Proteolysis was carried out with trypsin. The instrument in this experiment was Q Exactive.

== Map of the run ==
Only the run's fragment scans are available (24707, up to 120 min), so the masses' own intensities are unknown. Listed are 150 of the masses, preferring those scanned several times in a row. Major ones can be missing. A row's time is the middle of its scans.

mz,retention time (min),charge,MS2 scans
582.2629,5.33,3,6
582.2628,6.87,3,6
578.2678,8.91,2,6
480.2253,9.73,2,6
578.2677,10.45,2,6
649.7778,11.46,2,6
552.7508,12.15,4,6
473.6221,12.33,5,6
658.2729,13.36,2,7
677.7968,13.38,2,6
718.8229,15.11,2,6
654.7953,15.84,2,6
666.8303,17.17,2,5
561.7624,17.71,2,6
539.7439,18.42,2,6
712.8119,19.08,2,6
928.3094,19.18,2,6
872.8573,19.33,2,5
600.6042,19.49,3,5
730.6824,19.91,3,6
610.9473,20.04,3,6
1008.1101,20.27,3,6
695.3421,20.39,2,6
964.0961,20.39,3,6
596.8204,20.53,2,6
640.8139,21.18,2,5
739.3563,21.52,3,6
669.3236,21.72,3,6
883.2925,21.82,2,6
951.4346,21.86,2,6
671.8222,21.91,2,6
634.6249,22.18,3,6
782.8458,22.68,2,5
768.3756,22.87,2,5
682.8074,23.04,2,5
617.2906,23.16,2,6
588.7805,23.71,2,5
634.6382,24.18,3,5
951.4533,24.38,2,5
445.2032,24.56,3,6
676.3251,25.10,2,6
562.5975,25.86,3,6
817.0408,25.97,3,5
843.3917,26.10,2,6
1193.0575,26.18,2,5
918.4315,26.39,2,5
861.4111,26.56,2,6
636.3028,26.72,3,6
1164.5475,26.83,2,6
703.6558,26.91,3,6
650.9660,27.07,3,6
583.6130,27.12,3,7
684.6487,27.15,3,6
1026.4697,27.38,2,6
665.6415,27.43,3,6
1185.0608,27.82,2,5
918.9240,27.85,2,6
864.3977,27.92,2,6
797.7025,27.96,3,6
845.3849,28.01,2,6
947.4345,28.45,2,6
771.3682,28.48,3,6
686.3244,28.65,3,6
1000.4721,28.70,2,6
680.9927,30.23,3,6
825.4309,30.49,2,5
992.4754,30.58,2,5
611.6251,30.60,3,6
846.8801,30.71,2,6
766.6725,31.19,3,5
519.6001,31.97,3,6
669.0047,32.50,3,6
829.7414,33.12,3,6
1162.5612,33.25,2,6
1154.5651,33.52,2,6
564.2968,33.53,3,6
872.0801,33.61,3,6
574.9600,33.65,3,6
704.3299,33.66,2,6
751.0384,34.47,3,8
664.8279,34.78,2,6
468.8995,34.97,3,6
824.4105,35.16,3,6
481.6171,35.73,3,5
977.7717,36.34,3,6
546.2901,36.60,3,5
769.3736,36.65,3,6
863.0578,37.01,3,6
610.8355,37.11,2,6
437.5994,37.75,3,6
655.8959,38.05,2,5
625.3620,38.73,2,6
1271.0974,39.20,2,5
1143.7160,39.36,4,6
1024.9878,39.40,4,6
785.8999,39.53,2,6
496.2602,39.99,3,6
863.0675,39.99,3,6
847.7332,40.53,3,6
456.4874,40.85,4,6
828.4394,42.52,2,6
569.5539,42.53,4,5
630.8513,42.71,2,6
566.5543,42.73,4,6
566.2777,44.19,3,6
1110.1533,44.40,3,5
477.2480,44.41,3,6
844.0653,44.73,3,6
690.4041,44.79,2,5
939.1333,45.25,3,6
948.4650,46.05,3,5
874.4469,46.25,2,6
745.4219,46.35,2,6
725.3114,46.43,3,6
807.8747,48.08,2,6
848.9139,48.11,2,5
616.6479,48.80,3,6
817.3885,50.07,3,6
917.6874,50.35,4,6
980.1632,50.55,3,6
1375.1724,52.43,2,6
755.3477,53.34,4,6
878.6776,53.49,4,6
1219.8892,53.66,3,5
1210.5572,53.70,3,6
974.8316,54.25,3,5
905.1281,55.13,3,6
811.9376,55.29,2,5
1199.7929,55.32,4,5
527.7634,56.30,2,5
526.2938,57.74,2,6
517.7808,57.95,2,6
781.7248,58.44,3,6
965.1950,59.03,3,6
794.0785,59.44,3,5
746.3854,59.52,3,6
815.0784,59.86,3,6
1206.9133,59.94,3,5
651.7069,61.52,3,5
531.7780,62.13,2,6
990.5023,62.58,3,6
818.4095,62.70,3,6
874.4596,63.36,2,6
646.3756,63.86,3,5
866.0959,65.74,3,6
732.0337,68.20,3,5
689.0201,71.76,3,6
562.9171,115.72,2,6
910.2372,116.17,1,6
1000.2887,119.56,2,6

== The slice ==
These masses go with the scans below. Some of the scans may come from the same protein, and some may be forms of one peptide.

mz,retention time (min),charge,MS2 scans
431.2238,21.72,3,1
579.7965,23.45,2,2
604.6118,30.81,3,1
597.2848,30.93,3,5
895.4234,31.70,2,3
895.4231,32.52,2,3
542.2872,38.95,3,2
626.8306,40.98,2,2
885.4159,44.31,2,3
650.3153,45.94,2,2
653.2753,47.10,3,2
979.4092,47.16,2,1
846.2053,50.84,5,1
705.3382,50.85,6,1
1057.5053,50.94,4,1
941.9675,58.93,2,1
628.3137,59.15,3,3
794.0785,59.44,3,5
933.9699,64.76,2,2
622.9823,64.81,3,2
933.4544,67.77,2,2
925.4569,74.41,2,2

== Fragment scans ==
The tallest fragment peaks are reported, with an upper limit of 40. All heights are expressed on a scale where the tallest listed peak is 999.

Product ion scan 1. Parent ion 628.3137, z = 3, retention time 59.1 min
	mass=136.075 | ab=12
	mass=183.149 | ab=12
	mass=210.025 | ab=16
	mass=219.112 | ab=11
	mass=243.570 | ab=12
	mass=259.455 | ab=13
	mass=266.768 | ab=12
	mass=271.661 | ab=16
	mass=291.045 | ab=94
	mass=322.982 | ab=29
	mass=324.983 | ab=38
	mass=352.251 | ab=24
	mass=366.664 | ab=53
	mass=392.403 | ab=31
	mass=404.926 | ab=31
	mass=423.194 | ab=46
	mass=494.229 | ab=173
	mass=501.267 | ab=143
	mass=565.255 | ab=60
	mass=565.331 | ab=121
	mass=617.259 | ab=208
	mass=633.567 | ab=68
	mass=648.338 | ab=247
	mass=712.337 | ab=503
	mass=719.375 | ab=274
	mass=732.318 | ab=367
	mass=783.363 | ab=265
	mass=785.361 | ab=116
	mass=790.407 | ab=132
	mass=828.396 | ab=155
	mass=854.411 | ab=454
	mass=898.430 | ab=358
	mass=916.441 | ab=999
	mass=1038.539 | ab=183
Matches: {"QLYDDPIAIAAFAAM[Oxidation]EK": "almost certain"}
Matched peaks:
ion	m/z
b8	916.44
y6	712.34
y8	854.41
b6	732.32
b8-H2O	898.43
y7-CH4SO	719.38
y7	783.36
y6-CH4SO	648.34
b5-H2O	617.26
y10	1038.54
y4	494.23
y5-CH4SO	501.27
y8-CH4SO	790.41
y5	565.26
y3	423.19
Y immonium	136.08
int AF	219.11

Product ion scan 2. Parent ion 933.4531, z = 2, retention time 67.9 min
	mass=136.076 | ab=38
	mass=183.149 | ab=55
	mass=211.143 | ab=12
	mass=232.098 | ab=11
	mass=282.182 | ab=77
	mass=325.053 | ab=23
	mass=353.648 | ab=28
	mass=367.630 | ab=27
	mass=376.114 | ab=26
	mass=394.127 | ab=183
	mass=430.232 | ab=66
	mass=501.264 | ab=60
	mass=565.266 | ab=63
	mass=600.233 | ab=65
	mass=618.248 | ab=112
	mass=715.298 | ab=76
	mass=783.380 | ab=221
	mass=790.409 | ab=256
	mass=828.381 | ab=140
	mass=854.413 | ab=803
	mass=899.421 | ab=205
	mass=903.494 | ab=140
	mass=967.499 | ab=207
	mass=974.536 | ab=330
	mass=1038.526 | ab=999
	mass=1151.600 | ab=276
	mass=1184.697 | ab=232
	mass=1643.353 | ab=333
Compared with scan 1, this peptide measures about 17.03 Da lighter. The peaks in common include that scan's y5, y7, y8 and y10. Shifted by that mass: that scan's b6 to 715.30, b8 to 899.42.
Matches: {"[Gln->pyro-Glu]-QLYDDPIAIAAFAAM[Oxidation]EK": "highly likely"}
Matched peaks:
ion	m/z
y10	1038.53
y8	854.41
y10-CH4SO	974.54
y11	1151.60
y8-CH4SO	790.41
y7	783.38
y9	967.50
b8	899.42
int YDD	394.13
y9-CH4SO	903.49
b7	828.38
b5	618.25
int PIA	282.18
b6	715.30
y4-CH4SO	430.23
b5-H2O	600.23
y5	565.27
int PI-CO	183.15
Y immonium	136.08
int PI	211.14

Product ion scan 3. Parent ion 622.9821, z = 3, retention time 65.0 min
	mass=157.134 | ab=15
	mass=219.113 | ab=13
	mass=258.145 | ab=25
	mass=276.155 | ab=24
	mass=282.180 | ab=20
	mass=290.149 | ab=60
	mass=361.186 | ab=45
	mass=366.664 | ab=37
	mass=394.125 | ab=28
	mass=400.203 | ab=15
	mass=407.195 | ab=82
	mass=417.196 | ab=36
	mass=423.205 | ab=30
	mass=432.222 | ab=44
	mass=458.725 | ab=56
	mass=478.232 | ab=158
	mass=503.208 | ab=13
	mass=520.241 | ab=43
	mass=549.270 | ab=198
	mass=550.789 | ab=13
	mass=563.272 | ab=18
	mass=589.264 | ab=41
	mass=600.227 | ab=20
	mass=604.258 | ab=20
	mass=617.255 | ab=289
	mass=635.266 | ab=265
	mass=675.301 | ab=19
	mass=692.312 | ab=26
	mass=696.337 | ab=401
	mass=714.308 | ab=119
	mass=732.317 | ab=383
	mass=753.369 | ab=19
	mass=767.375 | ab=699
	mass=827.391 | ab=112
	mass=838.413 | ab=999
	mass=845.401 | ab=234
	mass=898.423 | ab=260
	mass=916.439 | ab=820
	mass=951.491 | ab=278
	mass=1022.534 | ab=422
Compared with scan 1, this peptide measures about 15.99 Da lighter. Recurring here: that scan's b6 and b8. Shifted by that mass: scan 1's y3 to 407.20, y4 to 478.23, y5 to 549.27, y6 to 696.34, y7 to 767.38.
Matches: {"QLYDDPIAIAAFAAMEK": "almost certain"}
Matched peaks:
ion	m/z
y8	838.41
b8	916.44
y7	767.38
y10	1022.53
y6	696.34
b6	732.32
b5-H2O	617.26
y9	951.49
b5	635.27
b8-H2O	898.42
b7	845.40
y5	549.27
y4	478.23
b6-H2O	714.31
b7-H2O	827.39
y3	407.20
int AAF	290.15
int AAFA	361.19
b4	520.24
int YDD	394.13
y2-H2O	258.15
y2	276.16
int PIA	282.18
int AF	219.11
b4-NH3	503.21

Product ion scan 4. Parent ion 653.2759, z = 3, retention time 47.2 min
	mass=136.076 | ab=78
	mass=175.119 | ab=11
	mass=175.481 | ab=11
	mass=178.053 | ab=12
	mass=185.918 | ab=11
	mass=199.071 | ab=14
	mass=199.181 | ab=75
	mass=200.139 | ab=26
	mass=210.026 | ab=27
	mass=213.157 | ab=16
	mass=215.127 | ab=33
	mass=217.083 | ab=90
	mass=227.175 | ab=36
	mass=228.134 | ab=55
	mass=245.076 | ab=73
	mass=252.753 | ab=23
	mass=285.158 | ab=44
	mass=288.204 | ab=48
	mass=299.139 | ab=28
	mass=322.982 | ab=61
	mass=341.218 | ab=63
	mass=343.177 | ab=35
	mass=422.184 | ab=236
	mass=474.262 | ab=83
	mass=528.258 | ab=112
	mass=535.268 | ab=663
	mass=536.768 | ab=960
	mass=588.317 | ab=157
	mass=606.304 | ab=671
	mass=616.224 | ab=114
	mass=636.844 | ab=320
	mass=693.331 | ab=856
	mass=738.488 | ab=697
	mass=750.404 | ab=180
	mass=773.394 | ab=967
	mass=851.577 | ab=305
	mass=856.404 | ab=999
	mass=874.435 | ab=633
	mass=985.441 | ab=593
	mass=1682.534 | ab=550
Matches: {"DESSYYDLEYSAISC[Carbamidomethyl]R": "almost certain"}
Matched peaks:
ion	m/z
y7	856.40
y6	693.33
y5	606.30
y4	535.27
y8	985.44
y3	422.18
a2	217.08
Y immonium	136.08
b2	245.08
y1	175.12

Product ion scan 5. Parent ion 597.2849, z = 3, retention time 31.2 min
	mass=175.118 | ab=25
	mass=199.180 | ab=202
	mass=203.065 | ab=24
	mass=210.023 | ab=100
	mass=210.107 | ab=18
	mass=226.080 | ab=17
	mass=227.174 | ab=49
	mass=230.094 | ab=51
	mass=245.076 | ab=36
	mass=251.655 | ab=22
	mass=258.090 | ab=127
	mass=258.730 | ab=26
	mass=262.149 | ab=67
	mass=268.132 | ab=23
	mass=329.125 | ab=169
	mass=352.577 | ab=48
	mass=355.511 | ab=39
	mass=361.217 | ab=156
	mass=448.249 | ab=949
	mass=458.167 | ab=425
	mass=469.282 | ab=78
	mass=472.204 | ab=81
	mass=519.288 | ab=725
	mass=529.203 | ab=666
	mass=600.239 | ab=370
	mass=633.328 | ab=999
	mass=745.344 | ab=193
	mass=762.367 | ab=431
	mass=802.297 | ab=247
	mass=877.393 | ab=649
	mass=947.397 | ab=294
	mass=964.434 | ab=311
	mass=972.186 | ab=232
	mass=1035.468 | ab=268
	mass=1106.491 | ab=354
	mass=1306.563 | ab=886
Matches: {"LIPC[Carbamidomethyl]AEAASDENASVSR": "almost certain"}
Matched peaks:
ion	m/z
y6	633.33
y4	448.25
y13	1306.56
y5	519.29
int PC[Carbamidomethyl]AEA	529.20
y8	877.39
y7	762.37
int PC[Carbamidomethyl]AE	458.17
int PC[Carbamidomethyl]AEAA	600.24
y11	1106.49
y9	964.43
y9-NH3	947.40
y10	1035.47
a2	199.18
y7-NH3	745.34
int PC[Carbamidomethyl]A	329.13
y3	361.22
int PC[Carbamidomethyl]	258.09
y2	262.15
int PC[Carbamidomethyl]-CO	230.09
b2	227.17
int DE	245.08
y1	175.12
int SD	203.07

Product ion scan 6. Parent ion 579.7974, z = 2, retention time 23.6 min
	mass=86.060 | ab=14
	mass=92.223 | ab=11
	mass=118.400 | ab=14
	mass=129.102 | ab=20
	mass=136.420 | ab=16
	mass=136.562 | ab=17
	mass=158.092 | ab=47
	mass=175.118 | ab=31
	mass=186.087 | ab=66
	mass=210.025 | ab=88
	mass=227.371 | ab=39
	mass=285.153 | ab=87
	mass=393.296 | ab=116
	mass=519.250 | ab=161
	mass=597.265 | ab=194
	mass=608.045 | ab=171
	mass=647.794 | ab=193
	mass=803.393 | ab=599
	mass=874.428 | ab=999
Matches: {"NAVANAVTNER": "almost certain"}
Matched peaks:
ion	m/z
y8	874.43
y7	803.39
y4	519.25
b3	285.15
b2	186.09
a2	158.09
y1	175.12

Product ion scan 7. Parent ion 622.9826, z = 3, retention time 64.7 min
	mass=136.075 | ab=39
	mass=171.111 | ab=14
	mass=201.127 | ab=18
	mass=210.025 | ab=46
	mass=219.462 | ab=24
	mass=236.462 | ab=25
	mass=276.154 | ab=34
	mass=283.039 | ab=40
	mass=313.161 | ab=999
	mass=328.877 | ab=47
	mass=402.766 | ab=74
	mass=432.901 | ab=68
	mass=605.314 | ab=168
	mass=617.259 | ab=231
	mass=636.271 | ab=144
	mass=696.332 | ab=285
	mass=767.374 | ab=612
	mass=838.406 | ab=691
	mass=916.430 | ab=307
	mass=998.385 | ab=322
The same precursor as scan 3 and at about the same time. Shared peaks include that scan's b8, y2, y6, y7 and y8.
Matches: {"QLYDDPIAIAAFAAMEK": "highly likely"}
Matched peaks:
ion	m/z
y8	838.41
y7	767.37
b8	916.43
y6	696.33
b5-H2O	617.26
Y immonium	136.08
y2	276.15

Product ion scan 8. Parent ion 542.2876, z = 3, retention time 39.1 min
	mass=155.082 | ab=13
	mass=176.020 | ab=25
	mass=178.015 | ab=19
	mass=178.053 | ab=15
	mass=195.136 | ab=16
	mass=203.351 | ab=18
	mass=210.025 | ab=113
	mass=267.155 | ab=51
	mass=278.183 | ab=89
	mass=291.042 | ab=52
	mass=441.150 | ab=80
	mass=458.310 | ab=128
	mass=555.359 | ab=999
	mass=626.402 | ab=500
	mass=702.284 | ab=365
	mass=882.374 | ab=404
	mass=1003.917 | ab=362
Matches: {"SHFQSDPTVAPGLLR": "highly likely"}
Matched peaks:
ion	m/z
y5	555.36
y6	626.40
b8-H2O	882.37
b6	702.28
y4	458.31
y5++	278.18
int PG	155.08

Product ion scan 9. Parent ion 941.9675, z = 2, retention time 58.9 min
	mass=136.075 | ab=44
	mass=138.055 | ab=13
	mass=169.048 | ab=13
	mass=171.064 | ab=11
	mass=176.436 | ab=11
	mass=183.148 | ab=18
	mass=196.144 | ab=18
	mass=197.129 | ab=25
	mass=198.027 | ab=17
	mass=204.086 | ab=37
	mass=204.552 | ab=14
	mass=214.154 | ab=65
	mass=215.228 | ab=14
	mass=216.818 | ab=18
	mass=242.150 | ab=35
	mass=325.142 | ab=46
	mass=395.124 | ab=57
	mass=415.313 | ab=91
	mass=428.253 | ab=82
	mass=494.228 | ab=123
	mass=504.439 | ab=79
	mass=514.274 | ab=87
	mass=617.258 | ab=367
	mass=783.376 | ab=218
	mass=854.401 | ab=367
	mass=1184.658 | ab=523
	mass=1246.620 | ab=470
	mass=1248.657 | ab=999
The same neutral mass as scan 1, in a different charge state and at about the same time. The peaks in common include that scan's y4, y7 and y8.
Matches: {"QLYDDPIAIAAFAAM[Oxidation]EK": "highly likely"}
Matched peaks:
ion	m/z
y12	1248.66
y12-CH4SO	1184.66
b5-H2O	617.26
y8	854.40
y7	783.38
y4	494.23
a2	214.15
Y immonium	136.08
b2	242.15

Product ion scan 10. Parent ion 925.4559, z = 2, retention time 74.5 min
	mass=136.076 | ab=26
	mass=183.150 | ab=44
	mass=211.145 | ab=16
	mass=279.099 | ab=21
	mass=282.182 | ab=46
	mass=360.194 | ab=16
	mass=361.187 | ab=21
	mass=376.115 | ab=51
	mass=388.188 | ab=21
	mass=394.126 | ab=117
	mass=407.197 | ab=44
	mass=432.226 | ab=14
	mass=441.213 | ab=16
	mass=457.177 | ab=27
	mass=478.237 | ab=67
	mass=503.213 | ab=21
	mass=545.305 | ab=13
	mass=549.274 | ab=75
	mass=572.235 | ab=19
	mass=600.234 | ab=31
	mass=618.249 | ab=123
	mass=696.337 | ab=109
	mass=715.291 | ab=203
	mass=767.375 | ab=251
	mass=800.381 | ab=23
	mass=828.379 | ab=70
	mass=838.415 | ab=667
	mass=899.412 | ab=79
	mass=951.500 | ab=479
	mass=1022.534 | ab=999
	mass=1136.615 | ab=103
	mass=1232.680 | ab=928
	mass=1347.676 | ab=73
Compared with scan 2, this peptide measures about 15.99 Da lighter. Recurring here: scan 2's b5, b6, b7 and b8. Moved by the same mass: that scan's y5 to 549.27, y7 to 767.38, y8 to 838.42, y9 to 951.50, y10 to 1022.53.
Matches: {"[Gln->pyro-Glu]-QLYDDPIAIAAFAAMEK": "almost certain"}
Matched peaks:
ion	m/z
y10	1022.53
y12	1232.68
y8	838.42
y9	951.50
y7	767.38
b6	715.29
b5	618.25
int YDD	394.13
y6	696.34
b8	899.41
y5	549.27
y13	1347.68
b7	828.38
y4	478.24
int PIA	282.18
y3	407.20
int PI-CO	183.15
b5-H2O	600.23
Y immonium	136.08
a7	800.38
b3	388.19
int AAFA	361.19
b4	503.21
int YD	279.10
int PI	211.15
a3	360.19

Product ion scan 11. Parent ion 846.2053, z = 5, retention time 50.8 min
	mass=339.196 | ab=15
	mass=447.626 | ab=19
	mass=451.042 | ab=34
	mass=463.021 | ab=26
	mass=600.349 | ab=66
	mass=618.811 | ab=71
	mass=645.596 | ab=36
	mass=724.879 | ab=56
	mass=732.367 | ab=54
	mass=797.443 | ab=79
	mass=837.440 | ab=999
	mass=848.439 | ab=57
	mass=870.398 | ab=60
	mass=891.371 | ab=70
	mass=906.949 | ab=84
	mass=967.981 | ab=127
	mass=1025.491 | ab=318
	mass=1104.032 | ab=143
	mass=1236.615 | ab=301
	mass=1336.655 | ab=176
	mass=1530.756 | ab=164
Matches: {"VEATDAQLQSNINYVC[Carbamidomethyl]SQGVDC[Carbamidomethyl]TPIQVGGSC[Carbamidomethyl]FKPNTIR": "about even"}
Matched peaks:
ion	m/z
y15++	837.44
y18++	1025.49
y11	1236.62
y17++	967.98
y11++	618.81
y5	600.35
y13++	732.37

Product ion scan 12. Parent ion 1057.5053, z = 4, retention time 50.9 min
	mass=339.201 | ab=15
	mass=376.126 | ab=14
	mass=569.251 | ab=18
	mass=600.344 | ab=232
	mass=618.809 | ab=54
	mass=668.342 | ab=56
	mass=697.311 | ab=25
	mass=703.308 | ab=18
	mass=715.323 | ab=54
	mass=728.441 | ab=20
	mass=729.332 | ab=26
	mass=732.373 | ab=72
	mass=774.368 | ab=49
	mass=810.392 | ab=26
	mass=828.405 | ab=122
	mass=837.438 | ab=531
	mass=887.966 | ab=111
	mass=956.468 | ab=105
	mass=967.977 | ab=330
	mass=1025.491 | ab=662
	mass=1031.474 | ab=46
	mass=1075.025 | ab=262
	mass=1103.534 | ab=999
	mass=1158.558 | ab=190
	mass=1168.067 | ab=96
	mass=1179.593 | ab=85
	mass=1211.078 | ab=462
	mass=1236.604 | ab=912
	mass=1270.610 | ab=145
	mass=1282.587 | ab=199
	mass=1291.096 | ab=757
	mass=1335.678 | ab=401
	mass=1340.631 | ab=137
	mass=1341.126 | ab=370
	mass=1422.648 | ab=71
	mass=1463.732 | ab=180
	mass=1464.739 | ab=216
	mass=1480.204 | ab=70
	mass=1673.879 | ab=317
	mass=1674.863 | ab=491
Matches: {"VEATDAQLQSNINYVC[Carbamidomethyl]SQGVDC[Carbamidomethyl]TPIQVGGSC[Carbamidomethyl]FKPNTIR": "almost certain"}
Matched peaks:
ion	m/z
y20++	1103.53
y11	1236.60
y23++	1291.10
y18++	1025.49
y15++	837.44
y22++	1211.08
y12	1335.68
y24++ iso1	1341.13
y17++	967.98
y15	1673.88
y19++	1075.03
y5	600.34
y13 iso1	1464.74
y23-NH3++	1282.59
y21-H2O++	1158.56
y13	1463.73
b12	1270.61
y24++	1340.63
b8	828.41
y16++	887.97
b9	956.47
y10	1179.59
y13++	732.37
y12++	668.34
b7	715.32
y11++	618.81
b8-H2O	810.39
b7-H2O	697.31
y6	728.44
b6-H2O	569.25
int PIQ	339.20
int C[Carbamidomethyl]SQ	376.13

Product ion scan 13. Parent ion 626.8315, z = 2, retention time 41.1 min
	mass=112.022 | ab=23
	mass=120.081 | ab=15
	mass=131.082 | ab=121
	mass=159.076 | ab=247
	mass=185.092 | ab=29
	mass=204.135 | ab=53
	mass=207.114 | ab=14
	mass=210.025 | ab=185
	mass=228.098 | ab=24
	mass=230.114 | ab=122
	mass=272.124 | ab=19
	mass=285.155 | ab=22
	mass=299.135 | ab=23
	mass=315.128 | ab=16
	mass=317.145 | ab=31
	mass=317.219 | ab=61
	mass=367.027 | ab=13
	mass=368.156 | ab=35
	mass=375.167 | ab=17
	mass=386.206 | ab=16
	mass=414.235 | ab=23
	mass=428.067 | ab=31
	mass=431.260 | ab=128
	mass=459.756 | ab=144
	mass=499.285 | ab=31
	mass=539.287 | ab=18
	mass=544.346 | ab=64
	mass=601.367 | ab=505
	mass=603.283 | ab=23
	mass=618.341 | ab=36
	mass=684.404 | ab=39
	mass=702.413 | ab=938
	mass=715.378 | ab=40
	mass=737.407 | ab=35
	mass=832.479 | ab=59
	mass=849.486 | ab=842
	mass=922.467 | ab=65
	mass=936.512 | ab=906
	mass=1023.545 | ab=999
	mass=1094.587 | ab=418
Matches: {"SAASSFTGLNLGK": "almost certain"}
Matched peaks:
ion	m/z
y10	1023.55
y7	702.41
y9	936.51
y8	849.49
y6	601.37
y11	1094.59
b2	159.08
y9-H2O++	459.76
y4	431.26
b3	230.11
a2	131.08
y5	544.35
y3	317.22
y2	204.14
y7-H2O	684.40
b4	317.15
b4-H2O	299.14
y4-NH3	414.24
int GLN	285.16
y11-NH3++	539.29
int TGLN	386.21
F immonium	120.08

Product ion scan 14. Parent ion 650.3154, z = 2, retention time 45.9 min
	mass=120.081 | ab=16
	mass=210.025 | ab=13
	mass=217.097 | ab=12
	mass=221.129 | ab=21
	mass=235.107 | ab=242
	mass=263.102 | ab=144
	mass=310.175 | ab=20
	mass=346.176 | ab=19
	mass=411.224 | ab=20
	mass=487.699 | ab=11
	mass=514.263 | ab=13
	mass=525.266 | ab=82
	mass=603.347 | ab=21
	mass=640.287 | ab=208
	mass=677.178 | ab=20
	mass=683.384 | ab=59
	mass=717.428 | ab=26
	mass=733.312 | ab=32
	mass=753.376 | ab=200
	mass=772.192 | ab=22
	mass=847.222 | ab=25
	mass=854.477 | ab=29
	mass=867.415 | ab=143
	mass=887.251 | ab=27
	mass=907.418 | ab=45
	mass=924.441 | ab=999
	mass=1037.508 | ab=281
Matches: {"DFLGNIDNTYK": "almost certain"}
Matched peaks:
ion	m/z
y8	924.44
a2	235.11
y5	640.29
y6	753.38
b2	263.10
y7	867.42
y4	525.27
y8-NH3	907.42
y3	411.22
y2	310.18
F immonium	120.08

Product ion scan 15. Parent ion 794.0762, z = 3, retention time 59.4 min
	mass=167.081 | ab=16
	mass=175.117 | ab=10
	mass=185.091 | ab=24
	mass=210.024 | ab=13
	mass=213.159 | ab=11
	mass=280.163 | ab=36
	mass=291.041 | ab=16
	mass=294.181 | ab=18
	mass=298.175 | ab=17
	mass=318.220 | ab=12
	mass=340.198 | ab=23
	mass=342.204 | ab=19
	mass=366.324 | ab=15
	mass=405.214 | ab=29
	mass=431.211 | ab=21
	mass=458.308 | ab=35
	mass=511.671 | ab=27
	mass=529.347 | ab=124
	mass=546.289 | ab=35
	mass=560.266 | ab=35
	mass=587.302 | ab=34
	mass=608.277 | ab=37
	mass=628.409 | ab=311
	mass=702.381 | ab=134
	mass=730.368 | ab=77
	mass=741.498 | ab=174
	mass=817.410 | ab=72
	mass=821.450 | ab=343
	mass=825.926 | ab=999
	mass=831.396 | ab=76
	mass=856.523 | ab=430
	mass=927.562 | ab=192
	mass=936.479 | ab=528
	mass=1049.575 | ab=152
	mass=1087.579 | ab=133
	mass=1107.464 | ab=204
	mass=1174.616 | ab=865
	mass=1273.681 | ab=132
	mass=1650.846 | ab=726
Matches: {"PSLFDGIPNKDFLDGTQLQFK": "highly likely"}
Matched peaks:
ion	m/z
y14++	825.93
y14	1650.85
y8	936.48
y7	821.45
y9	1049.58
a7	702.38
b7	730.37
y14-NH3++	817.41
b3-H2O	280.16
b5	560.27
y3-NH3	405.21
b2	185.09
int PNK	340.20
y2	294.18
b3	298.18
b2-H2O	167.08

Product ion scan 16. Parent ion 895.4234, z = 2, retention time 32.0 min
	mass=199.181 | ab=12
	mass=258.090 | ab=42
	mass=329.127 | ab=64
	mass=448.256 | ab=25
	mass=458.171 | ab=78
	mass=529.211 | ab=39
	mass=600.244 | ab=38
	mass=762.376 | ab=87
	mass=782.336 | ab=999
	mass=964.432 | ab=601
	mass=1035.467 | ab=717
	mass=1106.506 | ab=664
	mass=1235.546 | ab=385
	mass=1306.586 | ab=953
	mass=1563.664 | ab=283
The same neutral mass as scan 5, in a different charge state. The peaks in common include that scan's y4, y7, y9, y10, y11 and y13.
Matches: {"LIPC[Carbamidomethyl]AEAASDENASVSR": "almost certain"}
Matched peaks:
ion	m/z
y15++	782.34
y13	1306.59
y10	1035.47
y11	1106.51
y9	964.43
y12	1235.55
y15	1563.66
y7	762.38
int PC[Carbamidomethyl]AE	458.17
int PC[Carbamidomethyl]A	329.13
int PC[Carbamidomethyl]	258.09
int PC[Carbamidomethyl]AEAA	600.24
y4	448.26
a2	199.18

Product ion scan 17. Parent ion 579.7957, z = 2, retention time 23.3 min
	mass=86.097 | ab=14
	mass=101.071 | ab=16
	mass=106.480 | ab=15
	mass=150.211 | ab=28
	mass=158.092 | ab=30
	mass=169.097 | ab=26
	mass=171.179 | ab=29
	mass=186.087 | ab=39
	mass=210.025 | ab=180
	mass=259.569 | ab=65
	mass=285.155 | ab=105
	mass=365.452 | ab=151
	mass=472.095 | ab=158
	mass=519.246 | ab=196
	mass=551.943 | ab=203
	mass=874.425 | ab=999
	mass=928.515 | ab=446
Same precursor as scan 6 and at about the same time. Shared peaks include that scan's b2, b3, y4 and y8.
Matches: {"NAVANAVTNER": "highly likely"}
Matched peaks:
ion	m/z
y8	874.43
y4	519.25
b3	285.16
b2	186.09
a2	158.09

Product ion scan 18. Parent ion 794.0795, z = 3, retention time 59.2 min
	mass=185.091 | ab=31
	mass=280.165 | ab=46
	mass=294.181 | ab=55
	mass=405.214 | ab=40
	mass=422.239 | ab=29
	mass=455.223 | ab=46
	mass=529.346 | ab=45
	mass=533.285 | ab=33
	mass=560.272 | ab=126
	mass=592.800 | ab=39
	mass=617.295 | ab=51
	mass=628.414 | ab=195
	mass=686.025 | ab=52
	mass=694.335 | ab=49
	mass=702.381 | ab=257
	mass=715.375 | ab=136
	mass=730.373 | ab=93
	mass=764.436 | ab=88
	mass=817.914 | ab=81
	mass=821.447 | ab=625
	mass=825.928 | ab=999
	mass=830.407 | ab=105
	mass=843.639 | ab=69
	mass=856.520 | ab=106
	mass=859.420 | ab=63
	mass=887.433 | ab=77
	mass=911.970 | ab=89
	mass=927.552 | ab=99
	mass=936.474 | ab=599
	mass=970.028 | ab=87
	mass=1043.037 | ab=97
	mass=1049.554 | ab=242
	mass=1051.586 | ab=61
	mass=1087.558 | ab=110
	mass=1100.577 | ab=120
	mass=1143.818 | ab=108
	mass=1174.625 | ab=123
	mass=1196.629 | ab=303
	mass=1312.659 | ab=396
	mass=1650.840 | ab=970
Same precursor as scan 15 and at about the same time. Recurring here: scan 15's b5, b7, y2, y7, y8, y9, y14 and y14++.
Matches: {"PSLFDGIPNKDFLDGTQLQFK": "almost certain"}
Matched peaks:
ion	m/z
y14++	825.93
y14	1650.84
y7	821.45
y8	936.47
y10	1196.63
a7	702.38
y9	1049.55
int PNKDFL	715.38
b5	560.27
b7	730.37
y6	764.44
b16++	859.42
y2	294.18
b6	617.30
b3-H2O	280.17
int PNKD	455.22
y3-NH3	405.21
b11++	592.80
b2	185.09
y3	422.24

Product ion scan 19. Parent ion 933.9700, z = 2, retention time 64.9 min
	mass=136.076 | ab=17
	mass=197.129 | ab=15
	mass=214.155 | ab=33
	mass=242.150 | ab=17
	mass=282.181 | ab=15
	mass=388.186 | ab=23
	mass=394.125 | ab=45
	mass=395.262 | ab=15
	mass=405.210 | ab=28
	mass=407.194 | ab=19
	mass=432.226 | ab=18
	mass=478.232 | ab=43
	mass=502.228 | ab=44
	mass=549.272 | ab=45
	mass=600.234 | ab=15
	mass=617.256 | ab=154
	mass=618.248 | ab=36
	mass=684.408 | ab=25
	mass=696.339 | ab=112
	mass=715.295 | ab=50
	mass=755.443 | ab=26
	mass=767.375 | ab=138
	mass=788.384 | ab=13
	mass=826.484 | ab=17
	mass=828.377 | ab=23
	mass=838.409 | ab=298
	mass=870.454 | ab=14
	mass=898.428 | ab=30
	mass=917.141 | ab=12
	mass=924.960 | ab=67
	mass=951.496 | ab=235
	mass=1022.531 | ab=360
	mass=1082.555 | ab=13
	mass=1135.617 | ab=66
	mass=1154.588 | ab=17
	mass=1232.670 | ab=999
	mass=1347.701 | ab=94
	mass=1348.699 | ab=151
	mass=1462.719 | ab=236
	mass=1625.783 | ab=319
The same neutral mass as scan 7, in a different charge state and at about the same time. Recurring here: that scan's y6, y7 and y8.
Matches: {"QLYDDPIAIAAFAAMEK": "almost certain"}
Matched peaks:
ion	m/z
y12	1232.67
y10	1022.53
y15	1625.78
y8	838.41
y14	1462.72
y9	951.50
b5-H2O	617.26
y13 iso1	1348.70
y7	767.38
y6	696.34
y13	1347.70
precursor-H2O++	924.96
y11	1135.62
b6-NH3	715.30
int YDD	394.13
y5	549.27
b4-H2O	502.23
y4	478.23
b5-NH3	618.25
a2	214.16
b8-H2O	898.43
b3	405.21
b3-NH3	388.19
b7-NH3	828.38
y3	407.19
b2	242.15
Y immonium	136.08
int PIA	282.18
int PIAI	395.26
b10-H2O	1082.56

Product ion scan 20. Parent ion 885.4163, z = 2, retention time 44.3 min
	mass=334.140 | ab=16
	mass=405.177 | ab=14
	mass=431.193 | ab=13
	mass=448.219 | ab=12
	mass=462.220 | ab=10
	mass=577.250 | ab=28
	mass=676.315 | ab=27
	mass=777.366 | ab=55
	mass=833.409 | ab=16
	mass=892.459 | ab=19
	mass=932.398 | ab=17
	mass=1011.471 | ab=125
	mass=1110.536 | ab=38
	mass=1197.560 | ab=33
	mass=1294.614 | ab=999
Matches: {"GFEAAPSVSFTVDGEEK": "almost certain"}
Matched peaks:
ion	m/z
y12	1294.61
y9	1011.47
y7	777.37
y10	1110.54
y11	1197.56
y5	577.25
y6	676.32
b3	334.14
b4	405.18
y4	462.22

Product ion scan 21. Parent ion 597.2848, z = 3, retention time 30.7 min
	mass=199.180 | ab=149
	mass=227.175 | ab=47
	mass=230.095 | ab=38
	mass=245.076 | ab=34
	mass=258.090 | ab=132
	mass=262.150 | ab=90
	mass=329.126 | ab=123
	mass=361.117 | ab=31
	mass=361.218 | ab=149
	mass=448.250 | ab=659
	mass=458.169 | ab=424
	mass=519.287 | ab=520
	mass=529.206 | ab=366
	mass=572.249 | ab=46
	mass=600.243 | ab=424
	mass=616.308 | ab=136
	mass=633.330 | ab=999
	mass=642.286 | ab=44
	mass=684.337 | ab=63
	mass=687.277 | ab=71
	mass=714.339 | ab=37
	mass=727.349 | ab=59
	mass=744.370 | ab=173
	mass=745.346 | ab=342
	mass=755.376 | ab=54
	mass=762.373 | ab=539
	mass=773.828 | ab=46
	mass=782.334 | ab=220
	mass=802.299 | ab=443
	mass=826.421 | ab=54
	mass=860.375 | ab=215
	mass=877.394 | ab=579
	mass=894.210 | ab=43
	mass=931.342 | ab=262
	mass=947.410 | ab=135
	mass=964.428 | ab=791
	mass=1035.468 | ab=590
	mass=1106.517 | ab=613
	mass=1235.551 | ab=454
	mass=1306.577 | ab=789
Same precursor as scan 5. The peaks in common include scan 5's y4, y5, y6, y7, y8, y9, y10 and y13.
Matches: {"LIPC[Carbamidomethyl]AEAASDENASVSR": "almost certain"}
Matched peaks:
ion	m/z
y6	633.33
y9	964.43
y13	1306.58
y4	448.25
y10	1035.47
y8	877.39
y7	762.37
y5	519.29
y12	1235.55
int PC[Carbamidomethyl]AE	458.17
int PC[Carbamidomethyl]AEAA	600.24
int PC[Carbamidomethyl]AEA	529.21
y7-NH3	745.35
y15++	782.33
y8-NH3	860.38
a2	199.18
y3	361.22
y6-NH3	616.31
y9-NH3	947.41
int PC[Carbamidomethyl]	258.09
int PC[Carbamidomethyl]A	329.13
y2	262.15
b6	684.34
b7	755.38
b2	227.18
y15-NH3++	773.83
int PC[Carbamidomethyl]-CO	230.10
int DE	245.08
int C[Carbamidomethyl]AE	361.12

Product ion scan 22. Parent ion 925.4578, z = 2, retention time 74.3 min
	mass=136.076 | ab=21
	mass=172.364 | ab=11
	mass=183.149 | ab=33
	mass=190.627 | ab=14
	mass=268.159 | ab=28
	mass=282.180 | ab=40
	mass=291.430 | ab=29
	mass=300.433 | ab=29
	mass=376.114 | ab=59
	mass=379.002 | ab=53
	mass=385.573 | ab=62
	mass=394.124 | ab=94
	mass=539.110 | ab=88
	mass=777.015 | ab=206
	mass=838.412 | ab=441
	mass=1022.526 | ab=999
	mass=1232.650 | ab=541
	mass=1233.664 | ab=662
Compared with scan 19, the neutral mass is about 17.02 Da lighter. Recurring here: scan 19's y8, y10 and y12.
Matches: {"[Gln->pyro-Glu]-QLYDDPIAIAAFAAMEK": "about even"}
Matched peaks:
ion	m/z
y10	1022.53
y12 iso1	1233.66
y12	1232.65
y8	838.41
int YDD	394.12
int PIA	282.18
Y immonium	136.08

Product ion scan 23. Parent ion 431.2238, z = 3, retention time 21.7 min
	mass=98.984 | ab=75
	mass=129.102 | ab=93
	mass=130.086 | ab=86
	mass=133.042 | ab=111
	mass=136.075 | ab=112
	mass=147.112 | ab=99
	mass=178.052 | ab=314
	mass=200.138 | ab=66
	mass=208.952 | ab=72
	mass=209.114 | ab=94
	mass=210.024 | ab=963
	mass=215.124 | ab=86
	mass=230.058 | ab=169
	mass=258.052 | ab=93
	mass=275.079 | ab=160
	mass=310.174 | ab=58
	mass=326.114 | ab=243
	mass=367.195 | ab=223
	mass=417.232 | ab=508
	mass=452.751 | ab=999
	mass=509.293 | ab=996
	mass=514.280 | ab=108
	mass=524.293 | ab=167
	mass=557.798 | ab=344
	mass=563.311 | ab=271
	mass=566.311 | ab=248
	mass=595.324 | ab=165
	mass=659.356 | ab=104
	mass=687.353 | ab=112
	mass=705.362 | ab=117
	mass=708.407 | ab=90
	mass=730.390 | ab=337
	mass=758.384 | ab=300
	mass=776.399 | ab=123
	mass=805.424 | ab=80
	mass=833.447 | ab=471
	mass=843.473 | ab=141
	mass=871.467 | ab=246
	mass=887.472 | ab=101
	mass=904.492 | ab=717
Matches: {"C[Carbamidomethyl]NLANRPVGYK": "almost certain"}
Matched peaks:
ion	m/z
y8++	452.75
y9++	509.29
y8	904.49
y7++	417.23
y10-NH3++	557.80
y5	563.31
y10++	566.31
y3	367.20
b2	275.08
Y immonium	136.08
a1	133.04
y8-NH3	887.47
y1	147.11
y1-H2O	129.10
b2-NH3	258.05
y1-NH3	130.09
y2	310.17

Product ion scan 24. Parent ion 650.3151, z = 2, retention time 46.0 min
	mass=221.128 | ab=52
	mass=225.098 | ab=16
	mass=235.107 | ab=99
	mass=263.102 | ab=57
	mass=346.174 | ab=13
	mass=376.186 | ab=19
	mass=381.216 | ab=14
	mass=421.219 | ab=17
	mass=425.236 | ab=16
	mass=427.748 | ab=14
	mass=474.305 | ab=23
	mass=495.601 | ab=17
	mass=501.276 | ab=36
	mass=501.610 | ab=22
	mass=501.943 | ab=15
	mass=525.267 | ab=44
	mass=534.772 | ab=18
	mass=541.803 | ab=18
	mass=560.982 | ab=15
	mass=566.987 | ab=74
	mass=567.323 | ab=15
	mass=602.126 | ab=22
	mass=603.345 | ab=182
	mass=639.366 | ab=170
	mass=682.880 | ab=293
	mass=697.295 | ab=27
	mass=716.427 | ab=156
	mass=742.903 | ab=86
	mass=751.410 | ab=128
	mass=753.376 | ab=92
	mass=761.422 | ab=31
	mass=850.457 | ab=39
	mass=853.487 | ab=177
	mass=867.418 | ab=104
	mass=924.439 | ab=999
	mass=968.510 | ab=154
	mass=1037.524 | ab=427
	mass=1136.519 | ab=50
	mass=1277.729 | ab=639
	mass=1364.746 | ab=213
The same precursor as scan 14 and at about the same time. Recurring here: that scan's b2, y4, y6, y7 and y8.
Matches: {"DFLGNIDNTYK": "almost certain"}
Matched peaks:
ion	m/z
y8	924.44
y9	1037.52
y7	867.42
a2	235.11
y6	753.38
b2	263.10
y4	525.27
b3	376.19
Probable second peptide in the scan: TFPVHSPVIDHIEVVTR [z=3] - b3 346.17, y4 474.31, y5 603.35, y6 716.43, y7 853.49, y8 968.51, y12 1364.75

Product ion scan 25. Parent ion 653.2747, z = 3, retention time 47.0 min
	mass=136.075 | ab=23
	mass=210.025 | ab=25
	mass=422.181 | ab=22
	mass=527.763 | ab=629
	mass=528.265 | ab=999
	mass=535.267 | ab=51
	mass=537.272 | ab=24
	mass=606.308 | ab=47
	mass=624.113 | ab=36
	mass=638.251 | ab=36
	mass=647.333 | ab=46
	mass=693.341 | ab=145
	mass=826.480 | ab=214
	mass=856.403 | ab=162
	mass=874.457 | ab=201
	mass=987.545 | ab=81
The same precursor as scan 4 and at about the same time. Recurring here: scan 4's y3, y4, y5, y6 and y7.
Matches: {"DESSYYDLEYSAISC[Carbamidomethyl]R": "highly likely"}
Matched peaks:
ion	m/z
y7	856.40
y6	693.34
y4	535.27
y5	606.31
Y immonium	136.08
y3	422.18

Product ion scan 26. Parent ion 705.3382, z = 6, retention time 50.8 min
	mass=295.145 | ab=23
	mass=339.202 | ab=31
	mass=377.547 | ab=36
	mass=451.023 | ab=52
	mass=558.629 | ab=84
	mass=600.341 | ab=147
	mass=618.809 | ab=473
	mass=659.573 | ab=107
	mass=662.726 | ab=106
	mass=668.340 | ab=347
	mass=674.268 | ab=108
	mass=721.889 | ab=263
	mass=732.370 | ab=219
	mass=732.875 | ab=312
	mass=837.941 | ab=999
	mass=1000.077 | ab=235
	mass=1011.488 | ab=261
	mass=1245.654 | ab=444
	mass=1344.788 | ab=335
The same neutral mass as scan 12, in a different charge state and at about the same time. The peaks in common include scan 12's y5, y11++, y12++ and y13++.
Matches: {"VEATDAQLQSNINYVC[Carbamidomethyl]SQGVDC[Carbamidomethyl]TPIQVGGSC[Carbamidomethyl]FKPNTIR": "about even"}
Matched peaks:
ion	m/z
y11++	618.81
y12++	668.34
y13++ iso1	732.88
y13++	732.37
y5	600.34
y15+++	558.63
int PIQ	339.20

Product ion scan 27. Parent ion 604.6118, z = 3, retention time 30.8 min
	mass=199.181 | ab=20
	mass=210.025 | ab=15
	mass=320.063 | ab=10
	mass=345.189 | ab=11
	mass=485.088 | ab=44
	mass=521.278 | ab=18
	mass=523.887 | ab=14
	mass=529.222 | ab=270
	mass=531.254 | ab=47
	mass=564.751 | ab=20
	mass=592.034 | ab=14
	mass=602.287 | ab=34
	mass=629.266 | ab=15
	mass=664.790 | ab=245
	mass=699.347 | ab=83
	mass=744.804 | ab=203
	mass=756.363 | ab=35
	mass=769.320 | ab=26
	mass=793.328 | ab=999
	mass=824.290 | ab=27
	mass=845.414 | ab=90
Matches: {"LIPC[Carbamidomethyl]AEAASDENASVSR + a sodium ion in place of a proton (+21.982 Da) (site open)": "about even"}
Matched peaks:
ion	m/z
y15++	793.33
y10++	529.22
y13++	664.79
y14++	744.80
a2	199.18
y11++	564.75
y12++	629.27

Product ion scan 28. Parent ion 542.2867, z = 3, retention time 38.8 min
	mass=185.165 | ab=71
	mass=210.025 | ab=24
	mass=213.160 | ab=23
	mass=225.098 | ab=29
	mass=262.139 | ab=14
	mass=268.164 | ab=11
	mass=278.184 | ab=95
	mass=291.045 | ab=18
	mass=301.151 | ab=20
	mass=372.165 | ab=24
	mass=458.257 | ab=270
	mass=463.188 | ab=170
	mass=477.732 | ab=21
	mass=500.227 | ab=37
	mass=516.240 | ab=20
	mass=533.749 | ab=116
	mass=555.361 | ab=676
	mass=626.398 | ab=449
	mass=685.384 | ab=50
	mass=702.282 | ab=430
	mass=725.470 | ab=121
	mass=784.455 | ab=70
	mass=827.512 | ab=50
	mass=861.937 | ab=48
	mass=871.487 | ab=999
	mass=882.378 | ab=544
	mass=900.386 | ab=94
Same precursor as scan 8 and at about the same time. Shared peaks include scan 8's b6, y5, y5++ and y6.
Matches: {"SHFQSDPTVAPGLLR": "almost certain"}
Matched peaks:
ion	m/z
y5	555.36
b8-H2O	882.38
y6	626.40
b6	702.28
y7	725.47
y5++	278.18
b8	900.39
b4	500.23
b2	225.10
b3	372.17
int VAP	268.16

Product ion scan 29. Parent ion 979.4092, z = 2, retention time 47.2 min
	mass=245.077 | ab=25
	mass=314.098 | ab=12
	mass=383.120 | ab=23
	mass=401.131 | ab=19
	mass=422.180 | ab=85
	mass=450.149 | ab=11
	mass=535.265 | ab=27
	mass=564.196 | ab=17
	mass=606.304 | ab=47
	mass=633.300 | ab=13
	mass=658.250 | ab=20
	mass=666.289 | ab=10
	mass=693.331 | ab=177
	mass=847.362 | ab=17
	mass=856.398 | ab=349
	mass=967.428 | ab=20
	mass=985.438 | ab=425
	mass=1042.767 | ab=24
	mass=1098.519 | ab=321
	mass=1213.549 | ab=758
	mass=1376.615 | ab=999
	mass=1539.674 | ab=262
Same neutral mass as scan 25, at another charge and at about the same time. Shared peaks include scan 25's y3, y4, y5, y6 and y7.
Matches: {"DESSYYDLEYSAISC[Carbamidomethyl]R": "almost certain"}
Matched peaks:
ion	m/z
y11	1376.62
y10	1213.55
y8	985.44
y7	856.40
y9	1098.52
y12	1539.67
y6	693.33
y3	422.18
y5	606.30
y4	535.27
b2	245.08
y8-H2O	967.43
b4-H2O	401.13
b5-H2O	564.20
b3-H2O	314.10

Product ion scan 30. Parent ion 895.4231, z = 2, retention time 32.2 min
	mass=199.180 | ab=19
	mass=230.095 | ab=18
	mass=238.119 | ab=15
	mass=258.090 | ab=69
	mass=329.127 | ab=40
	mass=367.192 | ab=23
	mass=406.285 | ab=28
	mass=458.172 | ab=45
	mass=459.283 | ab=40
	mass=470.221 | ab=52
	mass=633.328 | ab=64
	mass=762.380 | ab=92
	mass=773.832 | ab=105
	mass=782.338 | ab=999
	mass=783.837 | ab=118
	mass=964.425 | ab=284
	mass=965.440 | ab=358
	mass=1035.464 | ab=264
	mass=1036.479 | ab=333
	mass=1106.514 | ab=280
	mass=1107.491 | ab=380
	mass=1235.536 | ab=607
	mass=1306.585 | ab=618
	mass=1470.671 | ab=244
Same precursor as scan 16 and at about the same time. Shared peaks include scan 16's y7, y9, y10, y11, y12, y13 and y15++.
Matches: {"LIPC[Carbamidomethyl]AEAASDENASVSR": "almost certain"}
Matched peaks:
ion	m/z
y15++	782.34
y13	1306.59
y12	1235.54
y9	964.43
y11	1106.51
y10	1035.46
y15-NH3++	773.83
y7	762.38
int PC[Carbamidomethyl]	258.09
y6	633.33
int PC[Carbamidomethyl]AE	458.17
int PC[Carbamidomethyl]A	329.13
a2	199.18
int PC[Carbamidomethyl]-CO	230.10

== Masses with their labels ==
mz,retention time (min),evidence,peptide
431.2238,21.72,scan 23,C[Carbamidomethyl]NLANRPVGYK
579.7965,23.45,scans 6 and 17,NAVANAVTNER
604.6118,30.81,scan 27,LIPC[Carbamidomethyl]AEAASDENASVSR with a sodium ion in place of a proton (+21.982 Da) (unlocalised) (only a guess)
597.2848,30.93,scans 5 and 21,LIPC[Carbamidomethyl]AEAASDENASVSR
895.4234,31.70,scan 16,LIPC[Carbamidomethyl]AEAASDENASVSR
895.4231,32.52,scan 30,LIPC[Carbamidomethyl]AEAASDENASVSR
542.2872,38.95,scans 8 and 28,SHFQSDPTVAPGLLR
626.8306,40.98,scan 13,SAASSFTGLNLGK
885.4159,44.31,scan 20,GFEAAPSVSFTVDGEEK
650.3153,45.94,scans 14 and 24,DFLGNIDNTYK
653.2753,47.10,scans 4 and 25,DESSYYDLEYSAISC[Carbamidomethyl]R
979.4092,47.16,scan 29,DESSYYDLEYSAISC[Carbamidomethyl]R
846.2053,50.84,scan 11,VEATDAQLQSNINYVC[Carbamidomethyl]SQGVDC[Carbamidomethyl]TPIQVGGSC[Carbamidomethyl]FKPNTIR (uncertain)
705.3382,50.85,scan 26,VEATDAQLQSNINYVC[Carbamidomethyl]SQGVDC[Carbamidomethyl]TPIQVGGSC[Carbamidomethyl]FKPNTIR (uncertain)
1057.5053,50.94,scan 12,VEATDAQLQSNINYVC[Carbamidomethyl]SQGVDC[Carbamidomethyl]TPIQVGGSC[Carbamidomethyl]FKPNTIR
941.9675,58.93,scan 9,QLYDDPIAIAAFAAM[Oxidation]EK
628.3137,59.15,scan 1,QLYDDPIAIAAFAAM[Oxidation]EK
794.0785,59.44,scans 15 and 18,PSLFDGIPNKDFLDGTQLQFK
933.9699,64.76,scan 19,QLYDDPIAIAAFAAMEK
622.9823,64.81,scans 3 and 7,QLYDDPIAIAAFAAMEK
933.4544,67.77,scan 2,[Gln->pyro-Glu]-QLYDDPIAIAAFAAM[Oxidation]EK
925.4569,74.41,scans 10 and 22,[Gln->pyro-Glu]-QLYDDPIAIAAFAAMEK